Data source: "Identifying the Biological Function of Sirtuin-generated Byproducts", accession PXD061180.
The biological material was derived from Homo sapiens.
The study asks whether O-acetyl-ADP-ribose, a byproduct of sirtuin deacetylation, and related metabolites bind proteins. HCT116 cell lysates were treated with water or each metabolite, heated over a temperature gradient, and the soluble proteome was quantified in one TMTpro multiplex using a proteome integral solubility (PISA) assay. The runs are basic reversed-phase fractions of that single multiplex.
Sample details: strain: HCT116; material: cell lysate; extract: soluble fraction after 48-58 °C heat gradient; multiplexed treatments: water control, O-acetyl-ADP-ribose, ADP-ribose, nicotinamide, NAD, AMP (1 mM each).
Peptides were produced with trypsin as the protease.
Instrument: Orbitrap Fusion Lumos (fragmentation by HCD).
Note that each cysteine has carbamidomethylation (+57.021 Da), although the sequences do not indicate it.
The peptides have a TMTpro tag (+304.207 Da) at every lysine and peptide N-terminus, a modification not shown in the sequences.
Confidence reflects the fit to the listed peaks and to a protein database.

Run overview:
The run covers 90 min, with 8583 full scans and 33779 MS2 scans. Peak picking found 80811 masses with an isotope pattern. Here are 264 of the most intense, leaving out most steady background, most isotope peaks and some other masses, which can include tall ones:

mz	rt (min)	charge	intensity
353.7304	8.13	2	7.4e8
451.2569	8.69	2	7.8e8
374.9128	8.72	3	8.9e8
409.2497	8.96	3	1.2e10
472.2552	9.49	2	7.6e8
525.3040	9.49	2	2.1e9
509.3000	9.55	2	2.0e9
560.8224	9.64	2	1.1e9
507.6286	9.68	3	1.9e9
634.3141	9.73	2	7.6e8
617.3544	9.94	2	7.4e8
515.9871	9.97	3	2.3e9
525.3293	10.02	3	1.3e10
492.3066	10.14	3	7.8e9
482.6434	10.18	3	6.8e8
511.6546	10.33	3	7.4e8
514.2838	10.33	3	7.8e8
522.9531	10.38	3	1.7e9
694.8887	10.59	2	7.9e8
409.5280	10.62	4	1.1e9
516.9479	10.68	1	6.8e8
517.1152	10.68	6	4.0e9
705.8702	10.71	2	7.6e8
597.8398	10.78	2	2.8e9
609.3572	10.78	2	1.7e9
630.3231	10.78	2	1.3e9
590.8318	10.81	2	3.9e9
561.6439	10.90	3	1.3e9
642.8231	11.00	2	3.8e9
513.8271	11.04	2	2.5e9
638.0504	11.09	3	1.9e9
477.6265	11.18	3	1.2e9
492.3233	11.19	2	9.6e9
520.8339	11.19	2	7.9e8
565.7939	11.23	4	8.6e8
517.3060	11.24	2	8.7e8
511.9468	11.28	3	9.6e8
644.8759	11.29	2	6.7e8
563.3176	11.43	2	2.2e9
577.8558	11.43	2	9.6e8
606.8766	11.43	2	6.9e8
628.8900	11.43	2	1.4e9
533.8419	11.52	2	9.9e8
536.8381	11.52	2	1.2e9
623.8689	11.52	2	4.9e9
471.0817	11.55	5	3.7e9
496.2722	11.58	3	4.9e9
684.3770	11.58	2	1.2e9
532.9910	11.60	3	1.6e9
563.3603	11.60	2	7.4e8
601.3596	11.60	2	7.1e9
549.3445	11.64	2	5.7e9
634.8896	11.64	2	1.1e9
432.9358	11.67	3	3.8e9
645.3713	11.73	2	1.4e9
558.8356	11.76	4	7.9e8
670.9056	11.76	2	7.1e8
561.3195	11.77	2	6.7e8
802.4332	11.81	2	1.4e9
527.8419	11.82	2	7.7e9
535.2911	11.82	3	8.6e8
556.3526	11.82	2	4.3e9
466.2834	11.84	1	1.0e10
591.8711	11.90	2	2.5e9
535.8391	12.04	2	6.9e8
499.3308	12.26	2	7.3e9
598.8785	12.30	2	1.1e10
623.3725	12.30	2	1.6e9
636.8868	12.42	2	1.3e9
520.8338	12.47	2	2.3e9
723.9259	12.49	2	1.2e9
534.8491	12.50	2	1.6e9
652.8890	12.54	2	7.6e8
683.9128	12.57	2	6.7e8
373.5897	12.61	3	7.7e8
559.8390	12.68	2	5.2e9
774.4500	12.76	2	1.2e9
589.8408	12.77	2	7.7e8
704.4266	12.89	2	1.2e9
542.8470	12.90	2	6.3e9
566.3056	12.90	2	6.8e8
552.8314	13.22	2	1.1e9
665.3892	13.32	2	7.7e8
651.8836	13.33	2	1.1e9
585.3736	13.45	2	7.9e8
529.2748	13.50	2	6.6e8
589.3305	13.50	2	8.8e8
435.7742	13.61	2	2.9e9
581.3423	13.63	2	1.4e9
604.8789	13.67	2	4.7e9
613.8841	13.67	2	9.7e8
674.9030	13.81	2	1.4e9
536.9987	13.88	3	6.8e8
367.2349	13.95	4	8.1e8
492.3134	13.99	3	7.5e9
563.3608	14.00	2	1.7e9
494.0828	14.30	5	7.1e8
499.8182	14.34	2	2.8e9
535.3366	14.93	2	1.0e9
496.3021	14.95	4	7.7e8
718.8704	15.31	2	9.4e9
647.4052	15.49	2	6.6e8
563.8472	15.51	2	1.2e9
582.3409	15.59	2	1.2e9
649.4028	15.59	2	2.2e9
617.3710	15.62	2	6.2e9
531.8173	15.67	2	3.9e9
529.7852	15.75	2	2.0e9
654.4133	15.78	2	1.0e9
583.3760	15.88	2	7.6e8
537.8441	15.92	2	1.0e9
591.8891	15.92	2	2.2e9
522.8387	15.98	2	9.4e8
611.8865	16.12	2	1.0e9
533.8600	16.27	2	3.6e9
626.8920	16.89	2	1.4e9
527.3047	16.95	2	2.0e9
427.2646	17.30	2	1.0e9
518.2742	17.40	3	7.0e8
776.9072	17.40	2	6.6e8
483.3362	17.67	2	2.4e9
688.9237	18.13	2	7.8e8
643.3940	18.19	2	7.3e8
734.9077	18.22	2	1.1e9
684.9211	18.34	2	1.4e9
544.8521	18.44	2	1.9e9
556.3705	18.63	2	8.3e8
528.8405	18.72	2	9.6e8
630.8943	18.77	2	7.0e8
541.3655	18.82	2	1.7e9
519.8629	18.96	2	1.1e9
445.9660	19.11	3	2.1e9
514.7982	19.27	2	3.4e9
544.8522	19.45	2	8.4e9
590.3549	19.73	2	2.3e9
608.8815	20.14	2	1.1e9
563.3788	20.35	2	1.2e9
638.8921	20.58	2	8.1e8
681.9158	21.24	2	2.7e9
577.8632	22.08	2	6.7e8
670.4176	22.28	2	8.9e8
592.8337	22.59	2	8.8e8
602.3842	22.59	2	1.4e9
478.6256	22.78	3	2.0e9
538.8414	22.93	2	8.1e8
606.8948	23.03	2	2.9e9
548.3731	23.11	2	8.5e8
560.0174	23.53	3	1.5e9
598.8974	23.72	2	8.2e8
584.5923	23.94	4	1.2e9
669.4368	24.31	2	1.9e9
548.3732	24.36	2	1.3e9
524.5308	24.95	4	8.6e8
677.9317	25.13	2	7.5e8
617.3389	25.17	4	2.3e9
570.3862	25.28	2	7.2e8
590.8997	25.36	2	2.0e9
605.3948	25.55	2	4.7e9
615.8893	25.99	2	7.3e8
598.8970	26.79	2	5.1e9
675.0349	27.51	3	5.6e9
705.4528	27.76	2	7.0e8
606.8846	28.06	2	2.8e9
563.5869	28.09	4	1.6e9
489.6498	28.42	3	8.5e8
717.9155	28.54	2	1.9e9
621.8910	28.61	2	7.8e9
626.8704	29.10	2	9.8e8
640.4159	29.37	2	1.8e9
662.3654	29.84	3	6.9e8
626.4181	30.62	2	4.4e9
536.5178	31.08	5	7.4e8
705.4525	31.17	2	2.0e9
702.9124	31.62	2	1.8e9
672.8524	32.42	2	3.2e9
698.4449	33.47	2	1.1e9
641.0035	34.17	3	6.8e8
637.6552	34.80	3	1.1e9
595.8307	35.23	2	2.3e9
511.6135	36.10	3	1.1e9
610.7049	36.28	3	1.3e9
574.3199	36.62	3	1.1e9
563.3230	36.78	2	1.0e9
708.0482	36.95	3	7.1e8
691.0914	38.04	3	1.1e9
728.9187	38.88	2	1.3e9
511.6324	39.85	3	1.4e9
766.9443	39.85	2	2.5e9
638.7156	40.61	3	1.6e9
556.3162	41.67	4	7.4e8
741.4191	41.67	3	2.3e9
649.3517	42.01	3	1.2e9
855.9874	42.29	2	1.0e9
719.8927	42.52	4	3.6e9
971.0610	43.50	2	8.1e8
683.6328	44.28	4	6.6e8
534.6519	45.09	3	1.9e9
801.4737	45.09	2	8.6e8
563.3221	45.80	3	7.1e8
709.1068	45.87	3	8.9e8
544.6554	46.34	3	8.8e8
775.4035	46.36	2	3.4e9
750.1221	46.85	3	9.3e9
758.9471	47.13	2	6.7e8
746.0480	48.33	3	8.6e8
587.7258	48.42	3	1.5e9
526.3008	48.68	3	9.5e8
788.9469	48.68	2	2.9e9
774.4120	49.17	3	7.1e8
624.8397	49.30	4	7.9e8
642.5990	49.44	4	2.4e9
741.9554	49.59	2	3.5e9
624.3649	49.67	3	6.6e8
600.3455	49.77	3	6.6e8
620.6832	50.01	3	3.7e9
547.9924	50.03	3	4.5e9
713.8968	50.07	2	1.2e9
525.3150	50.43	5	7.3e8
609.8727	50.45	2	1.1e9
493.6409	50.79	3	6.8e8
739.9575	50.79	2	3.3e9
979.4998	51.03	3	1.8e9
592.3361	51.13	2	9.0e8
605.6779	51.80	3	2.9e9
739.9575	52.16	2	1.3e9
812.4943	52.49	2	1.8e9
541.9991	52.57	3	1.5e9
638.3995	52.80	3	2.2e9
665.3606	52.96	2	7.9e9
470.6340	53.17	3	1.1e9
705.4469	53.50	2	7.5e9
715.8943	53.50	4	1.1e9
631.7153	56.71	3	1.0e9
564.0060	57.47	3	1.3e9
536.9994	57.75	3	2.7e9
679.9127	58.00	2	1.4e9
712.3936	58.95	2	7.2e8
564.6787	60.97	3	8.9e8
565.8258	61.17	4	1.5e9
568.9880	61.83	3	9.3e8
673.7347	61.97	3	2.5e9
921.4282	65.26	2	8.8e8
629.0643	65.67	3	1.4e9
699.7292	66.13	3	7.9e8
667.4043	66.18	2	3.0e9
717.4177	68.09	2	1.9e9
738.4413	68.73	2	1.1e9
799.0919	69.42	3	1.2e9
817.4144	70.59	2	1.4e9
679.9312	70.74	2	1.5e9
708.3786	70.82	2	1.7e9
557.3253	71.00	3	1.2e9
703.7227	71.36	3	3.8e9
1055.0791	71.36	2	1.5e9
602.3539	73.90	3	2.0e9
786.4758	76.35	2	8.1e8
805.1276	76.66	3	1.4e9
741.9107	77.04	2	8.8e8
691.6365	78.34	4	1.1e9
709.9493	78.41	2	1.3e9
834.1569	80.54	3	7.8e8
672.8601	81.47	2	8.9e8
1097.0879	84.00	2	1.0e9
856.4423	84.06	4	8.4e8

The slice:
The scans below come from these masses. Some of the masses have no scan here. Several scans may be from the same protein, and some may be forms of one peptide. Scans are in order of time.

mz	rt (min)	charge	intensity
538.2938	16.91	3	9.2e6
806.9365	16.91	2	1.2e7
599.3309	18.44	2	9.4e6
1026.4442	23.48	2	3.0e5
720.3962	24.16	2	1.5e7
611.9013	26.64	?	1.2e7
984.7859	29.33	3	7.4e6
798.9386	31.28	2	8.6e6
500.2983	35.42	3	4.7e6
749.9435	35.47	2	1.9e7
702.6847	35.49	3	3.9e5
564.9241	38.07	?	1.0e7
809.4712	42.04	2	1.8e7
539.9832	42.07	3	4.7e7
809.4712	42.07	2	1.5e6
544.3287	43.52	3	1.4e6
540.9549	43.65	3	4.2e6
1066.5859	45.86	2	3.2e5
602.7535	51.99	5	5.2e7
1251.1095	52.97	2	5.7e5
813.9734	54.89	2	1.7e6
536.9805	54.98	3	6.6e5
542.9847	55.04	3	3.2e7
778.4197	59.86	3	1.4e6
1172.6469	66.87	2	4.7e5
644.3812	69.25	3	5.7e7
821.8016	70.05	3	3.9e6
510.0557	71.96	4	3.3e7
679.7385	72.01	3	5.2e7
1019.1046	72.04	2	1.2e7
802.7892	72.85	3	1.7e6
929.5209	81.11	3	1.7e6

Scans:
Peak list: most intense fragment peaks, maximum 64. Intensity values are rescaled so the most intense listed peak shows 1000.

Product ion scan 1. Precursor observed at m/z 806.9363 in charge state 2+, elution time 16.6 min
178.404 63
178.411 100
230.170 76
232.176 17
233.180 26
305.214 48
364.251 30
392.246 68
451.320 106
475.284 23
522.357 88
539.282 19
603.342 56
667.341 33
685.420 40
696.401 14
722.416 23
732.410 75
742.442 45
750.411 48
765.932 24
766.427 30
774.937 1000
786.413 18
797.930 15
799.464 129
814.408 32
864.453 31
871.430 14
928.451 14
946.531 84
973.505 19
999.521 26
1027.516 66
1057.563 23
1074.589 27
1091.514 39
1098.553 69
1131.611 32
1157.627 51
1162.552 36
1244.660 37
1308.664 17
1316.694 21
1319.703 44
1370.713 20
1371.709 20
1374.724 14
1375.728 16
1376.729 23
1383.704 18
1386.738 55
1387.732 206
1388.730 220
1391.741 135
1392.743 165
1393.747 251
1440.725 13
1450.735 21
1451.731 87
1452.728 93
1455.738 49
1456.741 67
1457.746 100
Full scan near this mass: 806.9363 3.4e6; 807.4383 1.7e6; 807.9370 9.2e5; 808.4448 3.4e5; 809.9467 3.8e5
Peak labels: y1 +K 451.320; y2 +A 522.357; y3 +Y 685.420; y4 +G 742.442; y5 +G 799.464; y6 +F 946.531; y7 +Q 1074.589; b1 +S 392.246; b2 +M(ox) 539.282; b3 +Q 667.341; b4 +F 814.408; b5 +G 871.430; b6 +G 928.451; b7 +Y 1091.514; b8 +A 1162.552; y7-NH3 1057.563; y8-CH4SO 1157.627; b2-CH4SO 475.284; b3-CH4SO 603.342; b4-CH4SO 750.411; b6-CH4SO 864.453; b7-CH4SO 1027.516; b8-CH4SO 1098.553; a1 364.251; a4 786.413; parent-CH4SO++ 774.937; parent-H2O++ 797.930; cleaved tag 305.214
Putative peptide: SM(ox)QFGGYAK
How sure: 0.99
Close rivals: none in contention
Protein: Heme-binding protein 1 (HEBP1, Q9NRV9)

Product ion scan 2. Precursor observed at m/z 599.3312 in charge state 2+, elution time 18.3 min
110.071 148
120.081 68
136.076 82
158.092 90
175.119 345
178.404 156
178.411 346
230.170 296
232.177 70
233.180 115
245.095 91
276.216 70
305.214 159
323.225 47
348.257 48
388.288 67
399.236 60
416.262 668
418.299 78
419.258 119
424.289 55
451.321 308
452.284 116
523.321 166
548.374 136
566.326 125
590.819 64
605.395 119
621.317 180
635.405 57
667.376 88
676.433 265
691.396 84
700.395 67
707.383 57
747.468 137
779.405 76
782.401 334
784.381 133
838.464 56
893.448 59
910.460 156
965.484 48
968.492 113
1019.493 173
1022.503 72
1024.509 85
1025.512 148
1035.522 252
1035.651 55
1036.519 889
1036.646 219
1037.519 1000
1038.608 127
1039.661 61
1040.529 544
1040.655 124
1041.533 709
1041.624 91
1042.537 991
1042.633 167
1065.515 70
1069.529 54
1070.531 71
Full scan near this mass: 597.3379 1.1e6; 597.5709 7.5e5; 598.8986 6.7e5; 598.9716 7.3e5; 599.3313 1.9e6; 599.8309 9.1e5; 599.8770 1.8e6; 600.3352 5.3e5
Peak labels: y1 +R 175.119; y3 +QL 416.262; y6 +FTD 779.405; b1 +N 419.258; b2 +F 566.326; b3 +T 667.376; b4 +D 782.401; b5 +Q 910.460; y1-NH3 158.092; y3-NH3 399.236; parent-NH3++ 590.819; imm(F) 120.081; cleaved tag 305.214
Putative peptide: NFTDQLR
How sure: 0.98
Close rivals: none in contention
Protein: Protein argonaute-1 (AGO1, Q9UL18)

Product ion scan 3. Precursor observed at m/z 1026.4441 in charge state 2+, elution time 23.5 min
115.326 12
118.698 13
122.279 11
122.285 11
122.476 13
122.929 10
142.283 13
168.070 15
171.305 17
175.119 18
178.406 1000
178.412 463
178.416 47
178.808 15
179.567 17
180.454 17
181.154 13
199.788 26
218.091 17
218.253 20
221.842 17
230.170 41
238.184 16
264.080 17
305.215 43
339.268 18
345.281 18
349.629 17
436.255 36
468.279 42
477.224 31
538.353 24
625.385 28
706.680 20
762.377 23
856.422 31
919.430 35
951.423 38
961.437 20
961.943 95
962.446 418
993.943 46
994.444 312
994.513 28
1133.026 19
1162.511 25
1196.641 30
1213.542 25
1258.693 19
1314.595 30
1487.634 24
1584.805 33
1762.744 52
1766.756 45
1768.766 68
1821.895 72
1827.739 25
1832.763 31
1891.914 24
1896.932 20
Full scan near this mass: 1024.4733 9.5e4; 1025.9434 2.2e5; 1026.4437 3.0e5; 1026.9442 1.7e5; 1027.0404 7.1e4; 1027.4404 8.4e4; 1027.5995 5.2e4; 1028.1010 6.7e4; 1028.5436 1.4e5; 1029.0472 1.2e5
Peak labels: nothing assigned
Putative peptide: not identified

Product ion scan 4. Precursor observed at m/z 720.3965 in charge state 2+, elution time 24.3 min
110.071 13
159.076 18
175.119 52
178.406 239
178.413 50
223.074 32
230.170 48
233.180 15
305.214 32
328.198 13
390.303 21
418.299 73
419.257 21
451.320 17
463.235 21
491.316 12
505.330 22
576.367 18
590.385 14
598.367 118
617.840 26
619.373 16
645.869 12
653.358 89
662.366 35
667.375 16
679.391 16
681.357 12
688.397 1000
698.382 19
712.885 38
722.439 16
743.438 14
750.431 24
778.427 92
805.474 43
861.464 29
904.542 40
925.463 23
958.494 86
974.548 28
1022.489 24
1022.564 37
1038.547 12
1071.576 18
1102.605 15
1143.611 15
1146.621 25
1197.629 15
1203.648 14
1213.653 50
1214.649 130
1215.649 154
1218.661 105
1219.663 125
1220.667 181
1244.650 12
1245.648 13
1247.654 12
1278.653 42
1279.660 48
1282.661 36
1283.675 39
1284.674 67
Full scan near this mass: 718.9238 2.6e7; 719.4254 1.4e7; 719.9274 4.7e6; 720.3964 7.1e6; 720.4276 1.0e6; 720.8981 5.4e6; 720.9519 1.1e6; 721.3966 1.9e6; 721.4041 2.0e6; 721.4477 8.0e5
Peak labels: y1 +R 175.119; y5 662.366; y9 1022.489; b1 +L 418.299; b2 +S 505.330; b3 +A 576.367; b5 +SD 778.427; b6 +M(ox) 925.463; b7 +L 1038.547; y5-CH4SO 598.367; y9-CH4SO 958.494; b6-CH4SO 861.464; b7-CH4SO 974.548; b8-CH4SO 1102.605; b9-H2O 1247.654; a1 390.303; a5 750.431; parent-CH4SO++ 688.397; cleaved tag 305.214
Putative peptide: LSASDM(ox)LQVR
How sure: 0.90
Close rivals: none in contention
Protein: WD repeat-containing protein 48 (WDR48, Q8TAF3)

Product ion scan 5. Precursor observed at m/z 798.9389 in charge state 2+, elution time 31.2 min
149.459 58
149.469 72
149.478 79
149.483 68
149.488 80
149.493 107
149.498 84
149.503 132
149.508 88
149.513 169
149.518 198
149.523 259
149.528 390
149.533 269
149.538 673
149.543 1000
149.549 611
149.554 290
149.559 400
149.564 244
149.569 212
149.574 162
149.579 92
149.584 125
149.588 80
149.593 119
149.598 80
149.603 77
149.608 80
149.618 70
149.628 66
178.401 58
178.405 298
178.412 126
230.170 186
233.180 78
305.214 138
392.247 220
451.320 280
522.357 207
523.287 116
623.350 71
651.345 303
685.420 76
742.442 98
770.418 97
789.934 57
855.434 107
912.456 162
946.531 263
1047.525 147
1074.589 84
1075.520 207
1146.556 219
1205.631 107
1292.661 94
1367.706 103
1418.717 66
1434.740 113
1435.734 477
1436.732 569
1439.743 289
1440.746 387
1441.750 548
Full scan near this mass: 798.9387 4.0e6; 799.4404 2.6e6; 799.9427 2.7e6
Compared with scan 1, the neutral mass is about 15.99 Da lighter. The peaks in common include that scan's b1, y1, y2, y3, y4, y6 and y7. Moved by the same mass: that scan's b2 to 523.287, b3 to 651.345, b5 to 855.434, b6 to 912.456, b7 to 1075.520.
Peak labels: y1 +K 451.320; y2 +A 522.357; y3 +Y 685.420; y4 +G 742.442; y6 +FG 946.531; y7 +Q 1074.589; y8 +M 1205.631; b1 +S 392.247; b2 +M 523.287; b3 +Q 651.345; b5 +FG 855.434; b6 +G 912.456; b7 +Y 1075.520; b8 +A 1146.556; a3 623.350; a7 1047.525; parent-H2O++ 789.934; cleaved tag 305.214
Putative peptide: SMQFGGYAK
How sure: 0.99
Close rivals: none in contention
Protein: Heme-binding protein 1 (HEBP1, Q9NRV9)

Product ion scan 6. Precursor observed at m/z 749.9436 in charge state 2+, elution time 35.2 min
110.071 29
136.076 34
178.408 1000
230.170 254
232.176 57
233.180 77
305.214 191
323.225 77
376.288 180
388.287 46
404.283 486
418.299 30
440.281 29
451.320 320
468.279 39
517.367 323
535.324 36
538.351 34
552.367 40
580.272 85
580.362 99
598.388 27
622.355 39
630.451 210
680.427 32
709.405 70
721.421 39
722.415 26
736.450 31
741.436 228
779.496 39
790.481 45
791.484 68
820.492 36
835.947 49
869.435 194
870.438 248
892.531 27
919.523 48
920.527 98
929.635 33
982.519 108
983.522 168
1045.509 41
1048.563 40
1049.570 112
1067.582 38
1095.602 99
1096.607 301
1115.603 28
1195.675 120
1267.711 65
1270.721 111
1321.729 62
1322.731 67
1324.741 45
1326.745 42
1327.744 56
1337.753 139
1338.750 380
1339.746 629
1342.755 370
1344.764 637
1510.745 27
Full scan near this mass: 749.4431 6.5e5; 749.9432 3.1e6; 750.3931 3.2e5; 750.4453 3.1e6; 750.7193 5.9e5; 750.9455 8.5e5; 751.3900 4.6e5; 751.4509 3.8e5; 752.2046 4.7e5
Peak labels: y1 +K 451.320; y2 +E 580.362; y3 +E 709.405; y4 +C 869.435; y5 +I 982.519; y6 +L 1095.602; b1 +V 404.283; b2 +L 517.367; b3 +I 630.451; b4 +C 790.481; b5 +E 919.523; b6 +E 1048.563; a1 376.288; parent-NH3++ 741.436; cleaved tag 305.214
Putative peptide: VLICEEK
How sure: 0.99
Close rivals: none in contention
Protein: WD repeat-containing protein 48 (WDR48, Q8TAF3)

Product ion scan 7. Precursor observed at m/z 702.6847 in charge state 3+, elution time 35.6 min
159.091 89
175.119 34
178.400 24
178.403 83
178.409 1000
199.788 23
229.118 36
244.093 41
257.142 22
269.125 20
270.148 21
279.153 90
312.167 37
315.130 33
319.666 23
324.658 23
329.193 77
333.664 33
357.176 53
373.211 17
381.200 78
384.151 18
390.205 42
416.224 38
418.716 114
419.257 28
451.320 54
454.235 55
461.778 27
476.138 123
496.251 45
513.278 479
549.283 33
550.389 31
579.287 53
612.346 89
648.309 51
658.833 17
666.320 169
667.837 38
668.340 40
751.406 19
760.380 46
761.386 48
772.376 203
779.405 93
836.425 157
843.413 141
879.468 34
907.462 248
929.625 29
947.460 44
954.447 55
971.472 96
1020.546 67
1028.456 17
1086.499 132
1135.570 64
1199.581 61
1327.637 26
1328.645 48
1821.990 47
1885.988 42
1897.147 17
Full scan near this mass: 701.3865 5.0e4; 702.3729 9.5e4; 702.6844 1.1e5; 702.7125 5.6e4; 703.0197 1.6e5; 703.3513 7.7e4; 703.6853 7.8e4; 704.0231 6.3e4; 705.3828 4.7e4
Peak labels: y1 +R 175.119; y3 +PG 329.193; y4 +S 416.224; y5 +P 513.278; y5++ 257.142; y6 +V 612.346; y7 +C 772.376; y8 +A 843.413; y9 +Q 971.472; y10 +D 1086.499; y11 +L 1199.581; y13 +GA 1327.637; b1 +N 419.257; b2 +C 579.287; b3 +S 666.320; b4 +L 779.405; b5 +G 836.425; b6 +A 907.462; b7 +L 1020.546; b8 +D 1135.570; y3-NH3 312.167; y5-NH3 496.251; y9-NH3 954.447; b3-H2O 648.309; b4-H2O 761.386; a4 751.406; a6 879.468; LD internal 229.118; DQ internal 244.093; DQA internal 315.130; LDQ internal 357.176
Putative peptide: NCSLGALDQACVPSPGR
How sure: 0.99
Close rivals: none in contention
Protein: Pleckstrin homology domain-containing family M member 1 (PLEKHM1, Q9Y4G2)

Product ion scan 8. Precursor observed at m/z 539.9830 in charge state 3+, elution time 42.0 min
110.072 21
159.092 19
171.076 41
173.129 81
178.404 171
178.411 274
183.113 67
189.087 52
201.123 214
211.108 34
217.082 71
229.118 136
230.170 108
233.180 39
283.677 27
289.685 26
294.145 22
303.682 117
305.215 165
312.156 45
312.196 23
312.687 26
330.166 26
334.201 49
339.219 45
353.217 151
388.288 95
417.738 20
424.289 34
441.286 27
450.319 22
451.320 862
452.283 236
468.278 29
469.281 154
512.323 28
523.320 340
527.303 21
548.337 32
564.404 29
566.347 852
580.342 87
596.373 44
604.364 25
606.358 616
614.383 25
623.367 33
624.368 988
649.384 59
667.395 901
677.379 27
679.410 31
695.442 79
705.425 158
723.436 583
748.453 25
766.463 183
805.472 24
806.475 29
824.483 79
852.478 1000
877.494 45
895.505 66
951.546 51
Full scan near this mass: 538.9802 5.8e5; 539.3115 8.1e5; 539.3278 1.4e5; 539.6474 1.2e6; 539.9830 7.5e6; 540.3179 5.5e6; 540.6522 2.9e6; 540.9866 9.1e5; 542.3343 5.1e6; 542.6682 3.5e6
Peak labels: y1 +K 451.320; y2 +D 566.347; y2++ 283.677; y3 +T 667.395; y3++ 334.201; y4 +V 766.463; y5 +E 895.505; b1 +F 452.283; b2 +A 523.320; b3 +T 624.368; b4 +V 723.436; b5 +E 852.478; b6 +V 951.546; y2-H2O 548.337; y3-H2O 649.384; y4-H2O 748.453; y5-H2O 877.494; b3-H2O 606.358; b4-H2O 705.425; a1 424.289; a3 596.373; a4 695.442; a5 824.483; TV-CO internal 173.129; TV-H2O internal 183.113; TD-CO internal 189.087; TV internal 201.123; VE-H2O internal 211.108; TD internal 217.082; VE internal 229.118; TVE-H2O internal 312.156; TVE internal 330.166; cleaved tag 305.215
Putative peptide: FATVEVTDK
How sure: 0.99
Close rivals: none in contention
Protein: Heme-binding protein 1 (HEBP1, Q9NRV9)

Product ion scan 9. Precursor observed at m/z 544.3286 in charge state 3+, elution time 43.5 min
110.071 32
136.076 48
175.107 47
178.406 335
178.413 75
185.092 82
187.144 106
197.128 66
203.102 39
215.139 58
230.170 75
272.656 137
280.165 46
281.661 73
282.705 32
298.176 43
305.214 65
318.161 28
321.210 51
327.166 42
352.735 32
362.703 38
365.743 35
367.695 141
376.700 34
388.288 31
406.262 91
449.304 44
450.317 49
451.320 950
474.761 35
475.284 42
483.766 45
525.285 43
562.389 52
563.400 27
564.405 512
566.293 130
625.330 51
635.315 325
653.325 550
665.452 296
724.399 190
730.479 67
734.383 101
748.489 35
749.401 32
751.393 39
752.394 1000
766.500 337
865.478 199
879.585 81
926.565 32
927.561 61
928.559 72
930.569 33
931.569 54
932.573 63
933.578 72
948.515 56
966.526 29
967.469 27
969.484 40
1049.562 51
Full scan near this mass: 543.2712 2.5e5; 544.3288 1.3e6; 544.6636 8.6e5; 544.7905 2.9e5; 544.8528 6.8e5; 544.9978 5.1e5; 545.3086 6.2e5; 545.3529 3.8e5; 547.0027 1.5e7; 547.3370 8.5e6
Peak labels: y1 +K 451.320; y2 +L 564.405; y2++ 282.705; y3 +T 665.452; y4 +T 766.500; y5 +I 879.585; b1 +T 406.262; b2 +C 566.293; b3 +S 653.325; b4 +V 752.394; b5 +I 865.478; b6 +T 966.526; y4-H2O 748.489; b3-H2O 635.315; b4-H2O 734.383; b6-H2O 948.515; b7-H2O 1049.562; a3 625.330; a4 724.399; TT-CO internal 175.107; TT-H2O internal 185.092; IT-CO internal 187.144; IT-H2O internal 197.128; TT internal 203.102; IT internal 215.139; cleaved tag 305.214
Putative peptide: TCSVITTLK
How sure: 0.99
Close rivals: none in contention
Protein: WD repeat and FYVE domain-containing protein 1 (WDFY1, Q8IWB7)

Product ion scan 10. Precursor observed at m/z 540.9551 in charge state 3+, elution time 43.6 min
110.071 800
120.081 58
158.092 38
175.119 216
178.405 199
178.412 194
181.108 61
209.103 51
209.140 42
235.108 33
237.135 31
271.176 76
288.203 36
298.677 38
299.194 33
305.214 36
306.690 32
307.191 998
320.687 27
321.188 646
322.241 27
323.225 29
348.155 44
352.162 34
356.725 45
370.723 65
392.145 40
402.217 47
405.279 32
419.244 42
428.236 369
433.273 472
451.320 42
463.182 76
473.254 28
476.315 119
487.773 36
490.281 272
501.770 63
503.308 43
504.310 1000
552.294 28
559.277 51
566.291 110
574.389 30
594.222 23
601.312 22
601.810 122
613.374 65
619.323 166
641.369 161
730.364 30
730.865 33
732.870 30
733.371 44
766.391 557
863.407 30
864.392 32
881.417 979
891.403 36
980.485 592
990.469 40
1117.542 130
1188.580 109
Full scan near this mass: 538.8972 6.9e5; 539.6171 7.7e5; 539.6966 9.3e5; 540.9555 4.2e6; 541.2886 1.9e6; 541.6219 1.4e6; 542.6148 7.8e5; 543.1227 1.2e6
Peak labels: y1 +R 175.119; y2 +L 288.203; y3 +M 419.244; y4 +A 490.281; y5 +E 619.323; y6 +F 766.391; y7 +D 881.417; y8 +V 980.485; y9 +H 1117.542; y9++ 559.277; y10 +A 1188.580; b1 +Q 433.273; b2 +A 504.310; b3 +H 641.369; b3++ 321.188; b4++ +V 370.723; b5++ +D 428.236; b6++ +F 501.770; b7++ +E 566.291; b8++ +A 601.810; y1-NH3 158.092; y2-NH3 271.176; y3-NH3 402.217; y4-NH3 473.254; y5-H2O 601.312; y7-H2O 863.407; y7-NH3 864.392; a1 405.279; a2 476.315; a3 613.374; AH-CO internal 181.108; AH internal 209.103; HV-CO internal 209.140; HV internal 237.135; FEA internal 348.155; HVD internal 352.162; DFE internal 392.145; DFEA internal 463.182; imm(H) 110.071; imm(F) 120.081; cleaved tag 305.214
Putative peptide: QAHVDFEAMLR
How sure: 0.99
Close rivals: none in contention
Protein: Splicing factor YJU2 (YJU2, Q9BW85)

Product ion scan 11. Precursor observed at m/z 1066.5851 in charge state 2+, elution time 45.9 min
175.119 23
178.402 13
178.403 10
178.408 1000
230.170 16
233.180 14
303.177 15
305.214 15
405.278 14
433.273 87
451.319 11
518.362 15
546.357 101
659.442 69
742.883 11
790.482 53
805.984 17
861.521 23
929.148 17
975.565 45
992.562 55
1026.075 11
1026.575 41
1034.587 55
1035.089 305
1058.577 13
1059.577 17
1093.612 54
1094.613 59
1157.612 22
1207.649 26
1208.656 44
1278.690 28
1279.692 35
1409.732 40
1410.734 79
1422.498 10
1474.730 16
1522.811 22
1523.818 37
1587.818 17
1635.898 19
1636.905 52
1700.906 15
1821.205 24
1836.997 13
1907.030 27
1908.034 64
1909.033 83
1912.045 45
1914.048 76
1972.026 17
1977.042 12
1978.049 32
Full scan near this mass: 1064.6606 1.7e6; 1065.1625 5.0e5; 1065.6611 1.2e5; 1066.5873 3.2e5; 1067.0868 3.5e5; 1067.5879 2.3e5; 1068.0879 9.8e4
Peak labels: y1 +R 175.119; y2 +Q 303.177; y9 1157.612; b1 +Q 433.273; b2 +L 546.357; b3 +I 659.442; b4 +M 790.482; b5 +A 861.521; b6 +N 975.565; y9-CH4SO 1093.612; y10-CH4SO 1207.649; y11-CH4SO 1278.690; y12-CH4SO 1409.732; y13-CH4SO 1522.811; y14-CH4SO 1635.898; a1 405.278; a2 518.362; parent-CH4SO++ 1034.587; cleaved tag 305.214; y9-CH4SO isotope 1094.613; y11-CH4SO isotope 1279.692; y13-CH4SO isotope 1523.818
Putative peptide: QLIMANPQM(ox)QQLIQR
How sure: 0.99
Close rivals: none in contention
Protein: Ubiquilin-1 (UBQLN1, Q9UMX0) (or a close relative)

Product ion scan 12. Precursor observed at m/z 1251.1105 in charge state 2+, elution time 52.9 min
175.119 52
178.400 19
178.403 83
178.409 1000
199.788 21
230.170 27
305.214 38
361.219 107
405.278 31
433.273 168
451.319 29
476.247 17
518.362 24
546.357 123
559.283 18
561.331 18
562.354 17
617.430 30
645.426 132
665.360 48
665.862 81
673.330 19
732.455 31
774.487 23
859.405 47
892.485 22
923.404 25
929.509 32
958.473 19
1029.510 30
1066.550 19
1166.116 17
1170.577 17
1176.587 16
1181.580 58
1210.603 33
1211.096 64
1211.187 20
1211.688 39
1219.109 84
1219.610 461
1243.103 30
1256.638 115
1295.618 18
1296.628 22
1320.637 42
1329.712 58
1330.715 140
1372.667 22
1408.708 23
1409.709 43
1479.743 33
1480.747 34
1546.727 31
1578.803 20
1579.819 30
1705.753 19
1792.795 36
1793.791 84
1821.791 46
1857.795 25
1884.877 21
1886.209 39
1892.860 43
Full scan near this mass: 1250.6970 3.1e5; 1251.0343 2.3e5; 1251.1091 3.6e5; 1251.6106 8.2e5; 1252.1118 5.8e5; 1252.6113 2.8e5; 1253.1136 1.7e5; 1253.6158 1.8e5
Peak labels: y1 +R 175.119; y3 +VS 361.219; y4 +D 476.247; y7 +WNM(ox) 923.404; y12 1320.637; b1 +Q 433.273; b2 +L 546.357; b3 +V 645.426; b4 +S 732.455; b5 +C 892.485; b7 +SS 1066.550; b8 +D 1181.580; b10 +GG 1295.618; b11 +I 1408.708; b12 +A 1479.743; b13 +V 1578.803; y5-CH4SO 559.283; y6-CH4SO 673.330; y7-CH4SO 859.405; y8-CH4SO 958.473; y9-CH4SO 1029.510; y12-CH4SO 1256.638; y16-CH4SO 1705.753; y17-CH4SO 1792.795; a1 405.278; a2 518.362; a3 617.430; parent-CH4SO++ 1219.109; cleaved tag 305.214; b10 isotope 1296.628; b12 isotope 1480.747; b13 isotope 1579.819
Putative peptide: QLVSCSSDGGIAVWNM(ox)DVSR
How sure: 0.99
Close rivals: none in contention
Protein: WD repeat and FYVE domain-containing protein 1 (WDFY1, Q8IWB7)

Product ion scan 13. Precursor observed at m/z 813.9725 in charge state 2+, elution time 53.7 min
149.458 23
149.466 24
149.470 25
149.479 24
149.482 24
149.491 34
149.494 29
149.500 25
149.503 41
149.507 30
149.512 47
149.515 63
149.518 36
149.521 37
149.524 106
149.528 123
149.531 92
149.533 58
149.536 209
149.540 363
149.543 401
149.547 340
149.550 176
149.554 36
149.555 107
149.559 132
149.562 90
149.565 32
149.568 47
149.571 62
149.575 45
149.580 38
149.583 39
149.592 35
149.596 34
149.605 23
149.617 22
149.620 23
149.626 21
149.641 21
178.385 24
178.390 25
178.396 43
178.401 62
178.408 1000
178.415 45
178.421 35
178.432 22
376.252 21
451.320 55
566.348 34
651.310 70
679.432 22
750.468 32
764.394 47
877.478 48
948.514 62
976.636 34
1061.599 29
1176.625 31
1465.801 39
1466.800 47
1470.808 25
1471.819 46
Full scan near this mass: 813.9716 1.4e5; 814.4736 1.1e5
Peak labels: y1 +K 451.320; y2 +D 566.348; y3 +I 679.432; y4 +A 750.468; y6 +IL 976.636; b1 +A 376.252; b3 +CD 651.310; b4 +I 764.394; b5 +L 877.478; b6 +A 948.514; b7 +I 1061.599; b8 +D 1176.625
Putative peptide: ACDILAIDK
How sure: 0.90
Close rivals: none in contention
Protein: DNA fragmentation factor subunit alpha (DFFA, O00273)

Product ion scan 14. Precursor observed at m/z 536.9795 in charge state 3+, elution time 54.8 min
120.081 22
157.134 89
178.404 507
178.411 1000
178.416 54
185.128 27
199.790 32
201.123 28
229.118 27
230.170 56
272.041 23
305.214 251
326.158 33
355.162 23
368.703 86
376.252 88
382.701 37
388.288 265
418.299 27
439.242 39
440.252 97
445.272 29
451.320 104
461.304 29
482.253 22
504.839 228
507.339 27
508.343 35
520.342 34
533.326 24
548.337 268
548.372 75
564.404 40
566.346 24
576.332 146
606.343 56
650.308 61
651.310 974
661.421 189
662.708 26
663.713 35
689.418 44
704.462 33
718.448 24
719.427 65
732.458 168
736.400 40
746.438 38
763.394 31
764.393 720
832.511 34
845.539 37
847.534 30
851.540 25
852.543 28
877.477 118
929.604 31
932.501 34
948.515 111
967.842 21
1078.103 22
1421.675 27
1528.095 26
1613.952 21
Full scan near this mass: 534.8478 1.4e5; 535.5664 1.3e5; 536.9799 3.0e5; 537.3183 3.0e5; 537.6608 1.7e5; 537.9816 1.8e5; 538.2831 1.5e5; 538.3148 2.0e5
Relative to scan 13, this peptide measures about 18.01 Da lighter. Shared peaks include scan 13's b1, b3, b4, b5, b6 and y1. Moved by the same mass: that scan's y2 to 548.337, y3 to 661.421, y4 to 732.458.
Peak labels: y1 +K 451.320; y2 +D(-h2o) 548.337; y3 +I 661.421; y4 +A 732.458; y5 +L 845.539; b1 +A 376.252; b3 +CD 651.310; b4 +I 764.393; b5 +L 877.477; b6 +A 948.515; a4 736.400; cleaved tag 305.214
Putative peptide: ACDILAID(-h2o)K
How sure: 0.90
Close rivals: none in contention
Protein: DNA fragmentation factor subunit alpha (DFFA, O00273)

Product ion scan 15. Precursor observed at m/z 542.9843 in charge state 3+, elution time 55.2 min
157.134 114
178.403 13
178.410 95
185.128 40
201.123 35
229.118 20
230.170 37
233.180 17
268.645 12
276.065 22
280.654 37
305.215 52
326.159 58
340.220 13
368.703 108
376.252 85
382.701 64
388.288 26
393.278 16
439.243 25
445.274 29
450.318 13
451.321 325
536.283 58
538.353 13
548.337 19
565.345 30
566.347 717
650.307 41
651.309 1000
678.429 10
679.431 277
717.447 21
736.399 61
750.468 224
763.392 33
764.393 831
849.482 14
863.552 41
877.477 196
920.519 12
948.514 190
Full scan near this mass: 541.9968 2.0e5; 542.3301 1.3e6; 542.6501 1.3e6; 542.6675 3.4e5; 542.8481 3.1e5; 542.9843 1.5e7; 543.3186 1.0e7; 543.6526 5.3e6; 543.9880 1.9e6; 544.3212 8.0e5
The same neutral mass as scan 13, in a different charge state, but 2 min later. Recurring here: that scan's b3, b4, b5, b6, y1, y2, y3 and y4.
Peak labels: y1 +K 451.321; y2 +D 566.347; y3 +I 679.431; y3++ 340.220; y4 +A 750.468; y5 +L 863.552; b1 +A 376.252; b2 +C 536.283; b3 +D 651.309; b4 +I 764.393; b5 +L 877.477; b6 +A 948.514; y2-H2O 548.337; a4 736.399; a5 849.482; a6 920.519; LA-CO internal 157.134; LA internal 185.128; DI-CO internal 201.123; DI internal 229.118; CD internal 276.065; cleaved tag 305.215
Putative peptide: ACDILAIDK
How sure: 0.99
Close rivals: none in contention
Protein: DNA fragmentation factor subunit alpha (DFFA, O00273)

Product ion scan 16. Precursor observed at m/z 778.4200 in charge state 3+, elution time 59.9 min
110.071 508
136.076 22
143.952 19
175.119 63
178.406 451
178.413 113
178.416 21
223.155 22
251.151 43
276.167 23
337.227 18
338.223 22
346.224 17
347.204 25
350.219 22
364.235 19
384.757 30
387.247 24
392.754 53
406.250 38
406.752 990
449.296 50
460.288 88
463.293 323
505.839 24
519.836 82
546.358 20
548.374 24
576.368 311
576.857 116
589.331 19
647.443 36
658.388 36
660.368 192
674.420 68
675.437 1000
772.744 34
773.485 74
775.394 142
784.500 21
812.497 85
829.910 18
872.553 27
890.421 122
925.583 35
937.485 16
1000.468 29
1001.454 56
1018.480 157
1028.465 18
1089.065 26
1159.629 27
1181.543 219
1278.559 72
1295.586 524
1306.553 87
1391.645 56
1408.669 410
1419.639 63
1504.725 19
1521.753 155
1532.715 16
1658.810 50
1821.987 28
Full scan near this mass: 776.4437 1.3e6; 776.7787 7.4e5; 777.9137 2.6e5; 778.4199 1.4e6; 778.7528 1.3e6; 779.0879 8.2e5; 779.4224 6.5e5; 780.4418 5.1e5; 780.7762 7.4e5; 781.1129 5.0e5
Peak labels: y1 +R 175.119; y2 +T 276.167; y3 +A 347.204; y4 +L 460.288; y5 +E 589.331; y6 +A 660.368; y7 +D 775.394; y8 +D 890.421; y9 +Q 1018.480; y10 +Y 1181.543; y11 +N 1295.586; y12 +I 1408.669; y13 +L 1521.753; y14 +H 1658.810; y14++ 829.910; b3 +SAI 576.368; b4 +V 675.437; b5 +H 812.497; b5++ 406.752; b6 +L 925.583; b7++ +I 519.836; b8++ +N 576.857; b9++ +Y 658.388; b14++ 937.485; y9-H2O 1000.468; y9-NH3 1001.454; y11-NH3 1278.559; y12-NH3 1391.645; y13-NH3 1504.725; a3 548.374; a4 647.443; a5 784.500; parent-NH3+++ 772.744; HL-CO internal 223.155; HL internal 251.151; IVH internal 350.219; HLI internal 364.235; imm(H) 110.071; imm(Y) 136.076
Putative peptide: SAIVHLINYQDDAELATR
How sure: 0.99
Close rivals: none in contention
Protein: Junction plakoglobin (JUP, P14923)

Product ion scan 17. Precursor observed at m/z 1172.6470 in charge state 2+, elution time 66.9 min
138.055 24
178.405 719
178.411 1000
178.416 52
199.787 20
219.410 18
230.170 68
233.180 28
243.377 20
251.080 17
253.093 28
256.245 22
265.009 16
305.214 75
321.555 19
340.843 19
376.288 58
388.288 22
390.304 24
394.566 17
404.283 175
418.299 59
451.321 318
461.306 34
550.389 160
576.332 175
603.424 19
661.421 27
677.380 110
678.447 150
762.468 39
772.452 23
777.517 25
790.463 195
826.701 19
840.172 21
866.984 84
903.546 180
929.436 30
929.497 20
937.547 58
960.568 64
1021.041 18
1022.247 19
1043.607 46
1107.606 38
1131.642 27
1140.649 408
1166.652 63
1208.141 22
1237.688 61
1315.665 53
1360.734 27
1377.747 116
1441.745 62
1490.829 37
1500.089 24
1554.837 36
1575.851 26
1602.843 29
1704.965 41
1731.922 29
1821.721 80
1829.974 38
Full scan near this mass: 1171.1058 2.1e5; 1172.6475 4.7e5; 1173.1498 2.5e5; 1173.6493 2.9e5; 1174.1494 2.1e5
Peak labels: y1 +K 451.321; y2 +V 550.389; y3 +Q 678.447; y4 +V 777.517; y5 +C 937.547; y7 +TQ 1166.652; y8 +A 1237.688; y10 +GM(ox) 1441.745; y11 +L 1554.837; b1 +V 404.283; b2 +G 461.306; b3 +D 576.332; b4 +T 677.380; b5 +L 790.463; b6 +L 903.546; b7 +G 960.568; b8 +M(ox) 1107.606; y3-NH3 661.421; y10-CH4SO 1377.747; y11-CH4SO 1490.829; y13-CH4SO 1704.965; b5-H2O 772.452; b8-CH4SO 1043.607; b13-CH4SO 1602.843; b15-CH4SO 1829.974; a1 376.288; a5 762.468; parent-CH4SO++ 1140.649; cleaved tag 305.214
Putative peptide: VGDTLLGM(ox)ATQCVQVK
How sure: 0.99
Close rivals: none in contention
Protein: Protein argonaute-1 (AGO1, Q9UL18) (or a close relative)

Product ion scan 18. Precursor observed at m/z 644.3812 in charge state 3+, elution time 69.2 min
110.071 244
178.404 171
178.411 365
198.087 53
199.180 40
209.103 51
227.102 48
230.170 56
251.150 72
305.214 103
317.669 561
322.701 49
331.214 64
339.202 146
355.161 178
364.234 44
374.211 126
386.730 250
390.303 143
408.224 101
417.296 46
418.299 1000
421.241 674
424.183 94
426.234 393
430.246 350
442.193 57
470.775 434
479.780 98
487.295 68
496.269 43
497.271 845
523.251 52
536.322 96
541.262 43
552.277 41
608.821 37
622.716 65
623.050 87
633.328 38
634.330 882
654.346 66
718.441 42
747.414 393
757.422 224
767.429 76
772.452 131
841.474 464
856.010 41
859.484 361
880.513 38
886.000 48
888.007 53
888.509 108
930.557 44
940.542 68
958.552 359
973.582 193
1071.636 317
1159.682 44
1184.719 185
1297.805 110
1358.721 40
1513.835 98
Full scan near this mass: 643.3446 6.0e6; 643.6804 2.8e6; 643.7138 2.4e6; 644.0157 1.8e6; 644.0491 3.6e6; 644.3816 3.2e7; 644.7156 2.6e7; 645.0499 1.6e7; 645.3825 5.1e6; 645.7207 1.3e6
Peak labels: nothing assigned
Putative peptide: none found

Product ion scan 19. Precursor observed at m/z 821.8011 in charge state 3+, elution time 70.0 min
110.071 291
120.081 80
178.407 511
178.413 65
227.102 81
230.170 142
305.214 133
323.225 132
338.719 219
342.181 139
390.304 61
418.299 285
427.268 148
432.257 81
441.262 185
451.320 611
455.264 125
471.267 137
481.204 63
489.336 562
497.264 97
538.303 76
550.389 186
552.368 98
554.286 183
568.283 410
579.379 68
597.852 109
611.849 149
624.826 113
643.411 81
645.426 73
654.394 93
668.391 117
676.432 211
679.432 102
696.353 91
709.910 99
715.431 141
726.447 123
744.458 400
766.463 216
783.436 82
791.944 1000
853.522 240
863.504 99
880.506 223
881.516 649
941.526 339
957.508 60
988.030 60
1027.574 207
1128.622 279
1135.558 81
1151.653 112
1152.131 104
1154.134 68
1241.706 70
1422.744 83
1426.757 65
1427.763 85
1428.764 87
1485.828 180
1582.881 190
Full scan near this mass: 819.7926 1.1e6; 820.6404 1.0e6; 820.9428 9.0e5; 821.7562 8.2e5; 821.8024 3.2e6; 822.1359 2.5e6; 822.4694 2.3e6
Peak labels: y1 +K 451.320; y2 +V 550.389; y3 +E 679.432; y4 +S 766.463; y5 +N 880.506; y6 +F 1027.574; y7 +T 1128.622; y8 +I 1241.706; y10 +PF 1485.828; y11 +P 1582.881; y11++ 791.944; y15++ 988.030; b1 +L 418.299; b2 +A 489.336; b4 +PG 643.411; b5 +T 744.458; b6 +H 881.516; b6++ 441.262; b9++ +PPF 611.849; b10++ +I 668.391; b15++ 957.508; b5-H2O 726.447; b6-H2O 863.504; b6-H2O++ 432.257; b11-H2O++ 709.910; a1 390.304; a6 853.522; PPF internal 342.181; PPFI internal 455.264; imm(H) 110.071; imm(F) 120.081; cleaved tag 305.214
Putative peptide: LAPGTHPPFITFNSEVK
How sure: 0.99
Close rivals: none in contention
Protein: Chloride intracellular channel protein 4 (CLIC4, Q9Y696)

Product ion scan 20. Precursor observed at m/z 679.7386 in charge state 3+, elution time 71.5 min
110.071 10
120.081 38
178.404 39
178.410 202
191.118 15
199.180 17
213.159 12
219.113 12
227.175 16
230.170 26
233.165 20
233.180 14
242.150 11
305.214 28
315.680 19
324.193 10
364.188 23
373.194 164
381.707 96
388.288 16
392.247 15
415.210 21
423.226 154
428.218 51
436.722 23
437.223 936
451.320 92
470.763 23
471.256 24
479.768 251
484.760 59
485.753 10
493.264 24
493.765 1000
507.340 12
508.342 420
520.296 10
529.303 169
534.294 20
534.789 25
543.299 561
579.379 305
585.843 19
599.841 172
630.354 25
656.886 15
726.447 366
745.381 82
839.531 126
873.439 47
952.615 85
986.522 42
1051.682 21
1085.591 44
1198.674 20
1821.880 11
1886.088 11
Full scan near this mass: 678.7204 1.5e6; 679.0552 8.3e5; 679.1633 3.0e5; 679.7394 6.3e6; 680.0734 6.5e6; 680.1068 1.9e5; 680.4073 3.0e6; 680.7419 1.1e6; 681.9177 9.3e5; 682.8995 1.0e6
Peak labels: y1 +K 451.320; y2 +G 508.342; y3 +A 579.379; y4 +F 726.447; y5 +I 839.531; y6 +L 952.615; y7 +V 1051.682; b1 +S 392.247; b2 +H 529.303; b3 +T 630.354; b3++ 315.680; b4 +D 745.381; b4++ 373.194; b5 +Q 873.439; b5++ 437.223; b6 +L 986.522; b6++ 493.765; b7 +V 1085.591; b7++ 543.299; b8 +L 1198.674; b8++ 599.841; b4-H2O++ 364.188; b5-H2O++ 428.218; b6-H2O++ 484.760; b7-H2O++ 534.294; b7-NH3++ 534.789; FA-CO internal 191.118; LI-CO internal 199.180; LV internal 213.159; FA internal 219.113; LI internal 227.175; QL internal 242.150; imm(H) 110.071; imm(F) 120.081; cleaved tag 305.214
Putative peptide: SHTDQLVLIFAGK
How sure: 0.99
Close rivals: none in contention
Protein: Ubiquilin-1 (UBQLN1, Q9UMX0)

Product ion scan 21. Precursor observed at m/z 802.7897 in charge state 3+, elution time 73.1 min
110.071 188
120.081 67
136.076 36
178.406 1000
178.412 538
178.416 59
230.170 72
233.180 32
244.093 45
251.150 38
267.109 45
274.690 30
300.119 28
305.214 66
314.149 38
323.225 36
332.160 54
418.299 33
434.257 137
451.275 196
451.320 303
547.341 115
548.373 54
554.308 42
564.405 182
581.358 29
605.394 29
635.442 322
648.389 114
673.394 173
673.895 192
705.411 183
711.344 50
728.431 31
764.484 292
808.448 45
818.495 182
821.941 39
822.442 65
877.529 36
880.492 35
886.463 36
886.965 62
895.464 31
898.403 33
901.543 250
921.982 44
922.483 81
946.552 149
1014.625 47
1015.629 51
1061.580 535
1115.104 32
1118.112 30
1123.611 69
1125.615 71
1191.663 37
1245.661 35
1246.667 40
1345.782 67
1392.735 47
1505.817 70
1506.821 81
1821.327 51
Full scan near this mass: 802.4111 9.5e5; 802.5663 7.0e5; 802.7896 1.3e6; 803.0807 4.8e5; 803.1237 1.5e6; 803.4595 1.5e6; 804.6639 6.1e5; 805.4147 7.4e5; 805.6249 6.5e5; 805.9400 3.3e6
Peak labels: y1 +K 451.320; y2 +L 564.405; y3 +A 635.442; y4 +E 764.484; y5 +H 901.543; y5++ 451.275; y6 +L 1014.625; y9 +PSF 1345.782; y9++ 673.394; b1 +E 434.257; b2 +I 547.341; b3 +T 648.389; b4 +G 705.411; b5 +I 818.495; b6 +Q 946.552; b7 +D 1061.580; b9 +PS 1245.661; b10 +F 1392.735; b11 +L 1505.817; b12++ +H 821.941; b13++ +E 886.463; b14++ +A 921.982; QD internal 244.093; LH internal 251.150; HE internal 267.109; DPS internal 300.119; PSF-H2O internal 314.149; PSF internal 332.160; PSFLHE internal 711.344; imm(H) 110.071; imm(F) 120.081; cleaved tag 305.214; y9++ isotope 673.895; b12++ isotope 822.442; b13++ isotope 886.965; b14++ isotope 922.483; y6 isotope 1015.629; b9 isotope 1246.667; b11 isotope 1506.821
Putative peptide: EITGIQDPSFLHEALK
How sure: 0.99
Close rivals: none in contention
Protein: Ubiquitin carboxyl-terminal hydrolase 28 (USP28, Q96RU2)

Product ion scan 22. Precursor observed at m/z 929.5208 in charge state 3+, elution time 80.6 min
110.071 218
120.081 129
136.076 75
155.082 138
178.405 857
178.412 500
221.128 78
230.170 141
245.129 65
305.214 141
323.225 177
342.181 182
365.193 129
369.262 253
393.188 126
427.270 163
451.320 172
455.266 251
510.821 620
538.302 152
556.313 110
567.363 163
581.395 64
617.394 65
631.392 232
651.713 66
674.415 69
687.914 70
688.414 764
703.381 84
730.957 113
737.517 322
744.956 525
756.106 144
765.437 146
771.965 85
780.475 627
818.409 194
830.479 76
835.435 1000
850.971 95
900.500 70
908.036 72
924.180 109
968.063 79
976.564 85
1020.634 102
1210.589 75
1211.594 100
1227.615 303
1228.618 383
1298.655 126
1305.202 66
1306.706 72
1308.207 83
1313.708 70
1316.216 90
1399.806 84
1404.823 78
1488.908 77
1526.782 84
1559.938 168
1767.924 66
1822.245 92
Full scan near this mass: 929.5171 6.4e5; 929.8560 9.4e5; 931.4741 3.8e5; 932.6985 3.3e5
Peak labels: y7 835.435; y11 1227.615; y12 +A 1298.655; b1 +K 737.517; b1++ 369.262; b4 +PAD 1020.634; b4++ 510.821; b5++ +L 567.363; b6++ +Q 631.392; b7++ +N 688.414; b8 +L 1488.908; b8++ 744.956; b9 +A 1559.938; b9++ 780.475; b12++ +PGT 908.036; b13++ +H 976.564; y7-NH3 818.409; y11-NH3 1210.589; b9-NH3++ 771.965; PG internal 155.082; PF internal 245.129; PPF internal 342.181; PGTH internal 393.188; PPFI internal 455.266; PPFIT internal 556.313; PPFITF internal 703.381; imm(H) 110.071; imm(F) 120.081; cleaved tag 305.214; y11-NH3 isotope 1211.594; y11 isotope 1228.618
Putative peptide: KPADLQNLAPGTHPPFITFN
How sure: 0.90
Close rivals: none in contention
Protein: Chloride intracellular channel protein 4 (CLIC4, Q9Y696)

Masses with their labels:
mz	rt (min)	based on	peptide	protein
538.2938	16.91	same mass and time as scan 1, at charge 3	SM(ox)QFGGYAK	HEBP1
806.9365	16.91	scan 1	SM(ox)QFGGYAK	HEBP1
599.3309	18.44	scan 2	NFTDQLR	AGO1
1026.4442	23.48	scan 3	unknown	-
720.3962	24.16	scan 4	LSASDM(ox)LQVR	WDR48
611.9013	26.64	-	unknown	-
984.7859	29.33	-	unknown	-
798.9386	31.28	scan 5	SMQFGGYAK	HEBP1
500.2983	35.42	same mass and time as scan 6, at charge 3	VLICEEK	WDR48
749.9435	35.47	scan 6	VLICEEK	WDR48
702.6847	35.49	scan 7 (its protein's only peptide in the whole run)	NCSLGALDQACVPSPGR	PLEKHM1 (rests on one peptide)
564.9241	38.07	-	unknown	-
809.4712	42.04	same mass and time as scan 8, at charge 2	FATVEVTDK	HEBP1
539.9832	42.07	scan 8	FATVEVTDK	HEBP1
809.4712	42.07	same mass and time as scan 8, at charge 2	FATVEVTDK	HEBP1
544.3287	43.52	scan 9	TCSVITTLK	WDFY1
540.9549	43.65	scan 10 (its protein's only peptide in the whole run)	QAHVDFEAMLR	YJU2 (rests on one peptide)
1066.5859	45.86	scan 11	QLIMANPQM(ox)QQLIQR	UBQLN1 (or a close relative)
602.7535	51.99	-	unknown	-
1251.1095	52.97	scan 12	QLVSCSSDGGIAVWNM(ox)DVSR	WDFY1
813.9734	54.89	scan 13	ACDILAIDK	DFFA
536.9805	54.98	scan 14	ACDILAID(-h2o)K	DFFA
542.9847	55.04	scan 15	ACDILAIDK	DFFA
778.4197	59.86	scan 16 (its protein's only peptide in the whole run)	SAIVHLINYQDDAELATR	JUP (rests on one peptide)
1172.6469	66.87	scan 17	VGDTLLGM(ox)ATQCVQVK	AGO1 (or a close relative)
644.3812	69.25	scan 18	unknown	-
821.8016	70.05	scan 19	LAPGTHPPFITFNSEVK	CLIC4
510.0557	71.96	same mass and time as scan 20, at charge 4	SHTDQLVLIFAGK	UBQLN1
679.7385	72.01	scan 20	SHTDQLVLIFAGK	UBQLN1
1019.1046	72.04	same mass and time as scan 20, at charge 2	SHTDQLVLIFAGK	UBQLN1
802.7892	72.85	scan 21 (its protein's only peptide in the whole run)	EITGIQDPSFLHEALK	USP28 (rests on one peptide)
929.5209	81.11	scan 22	KPADLQNLAPGTHPPFITFN	CLIC4

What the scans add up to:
- Scans 1, 5 and 8: 2 peptides of Heme-binding protein 1 (HEBP1, Q9NRV9). These scans cover residues 41-49 and 132-140 of its 189 residues.
- Scans 2 and 17: 2 peptides of Protein argonaute-1 (AGO1, Q9UL18). These scans cover residues 467-473 and 533-548 of its 857 residues. 1 of the peptides could also come from a close relative.
- Scans 4 and 6: 2 peptides of WD repeat-containing protein 48 (WDR48, Q8TAF3). These scans cover residues 288-294 and 585-594 of its 677 residues.
- Scans 9 and 12: 2 peptides of WD repeat and FYVE domain-containing protein 1 (WDFY1, Q8IWB7). These scans cover residues 188-196 and 256-275 of its 410 residues.
- Scans 11 and 20: 2 peptides of Ubiquilin-1 (UBQLN1, Q9UMX0). These scans cover residues 71-83 and 207-221 of its 589 residues. 1 of the peptides could also come from a close relative.
- Scans 19 and 22: 2 peptides of Chloride intracellular channel protein 4 (CLIC4, Q9Y696). These scans cover residues 62-85 of its 253 residues.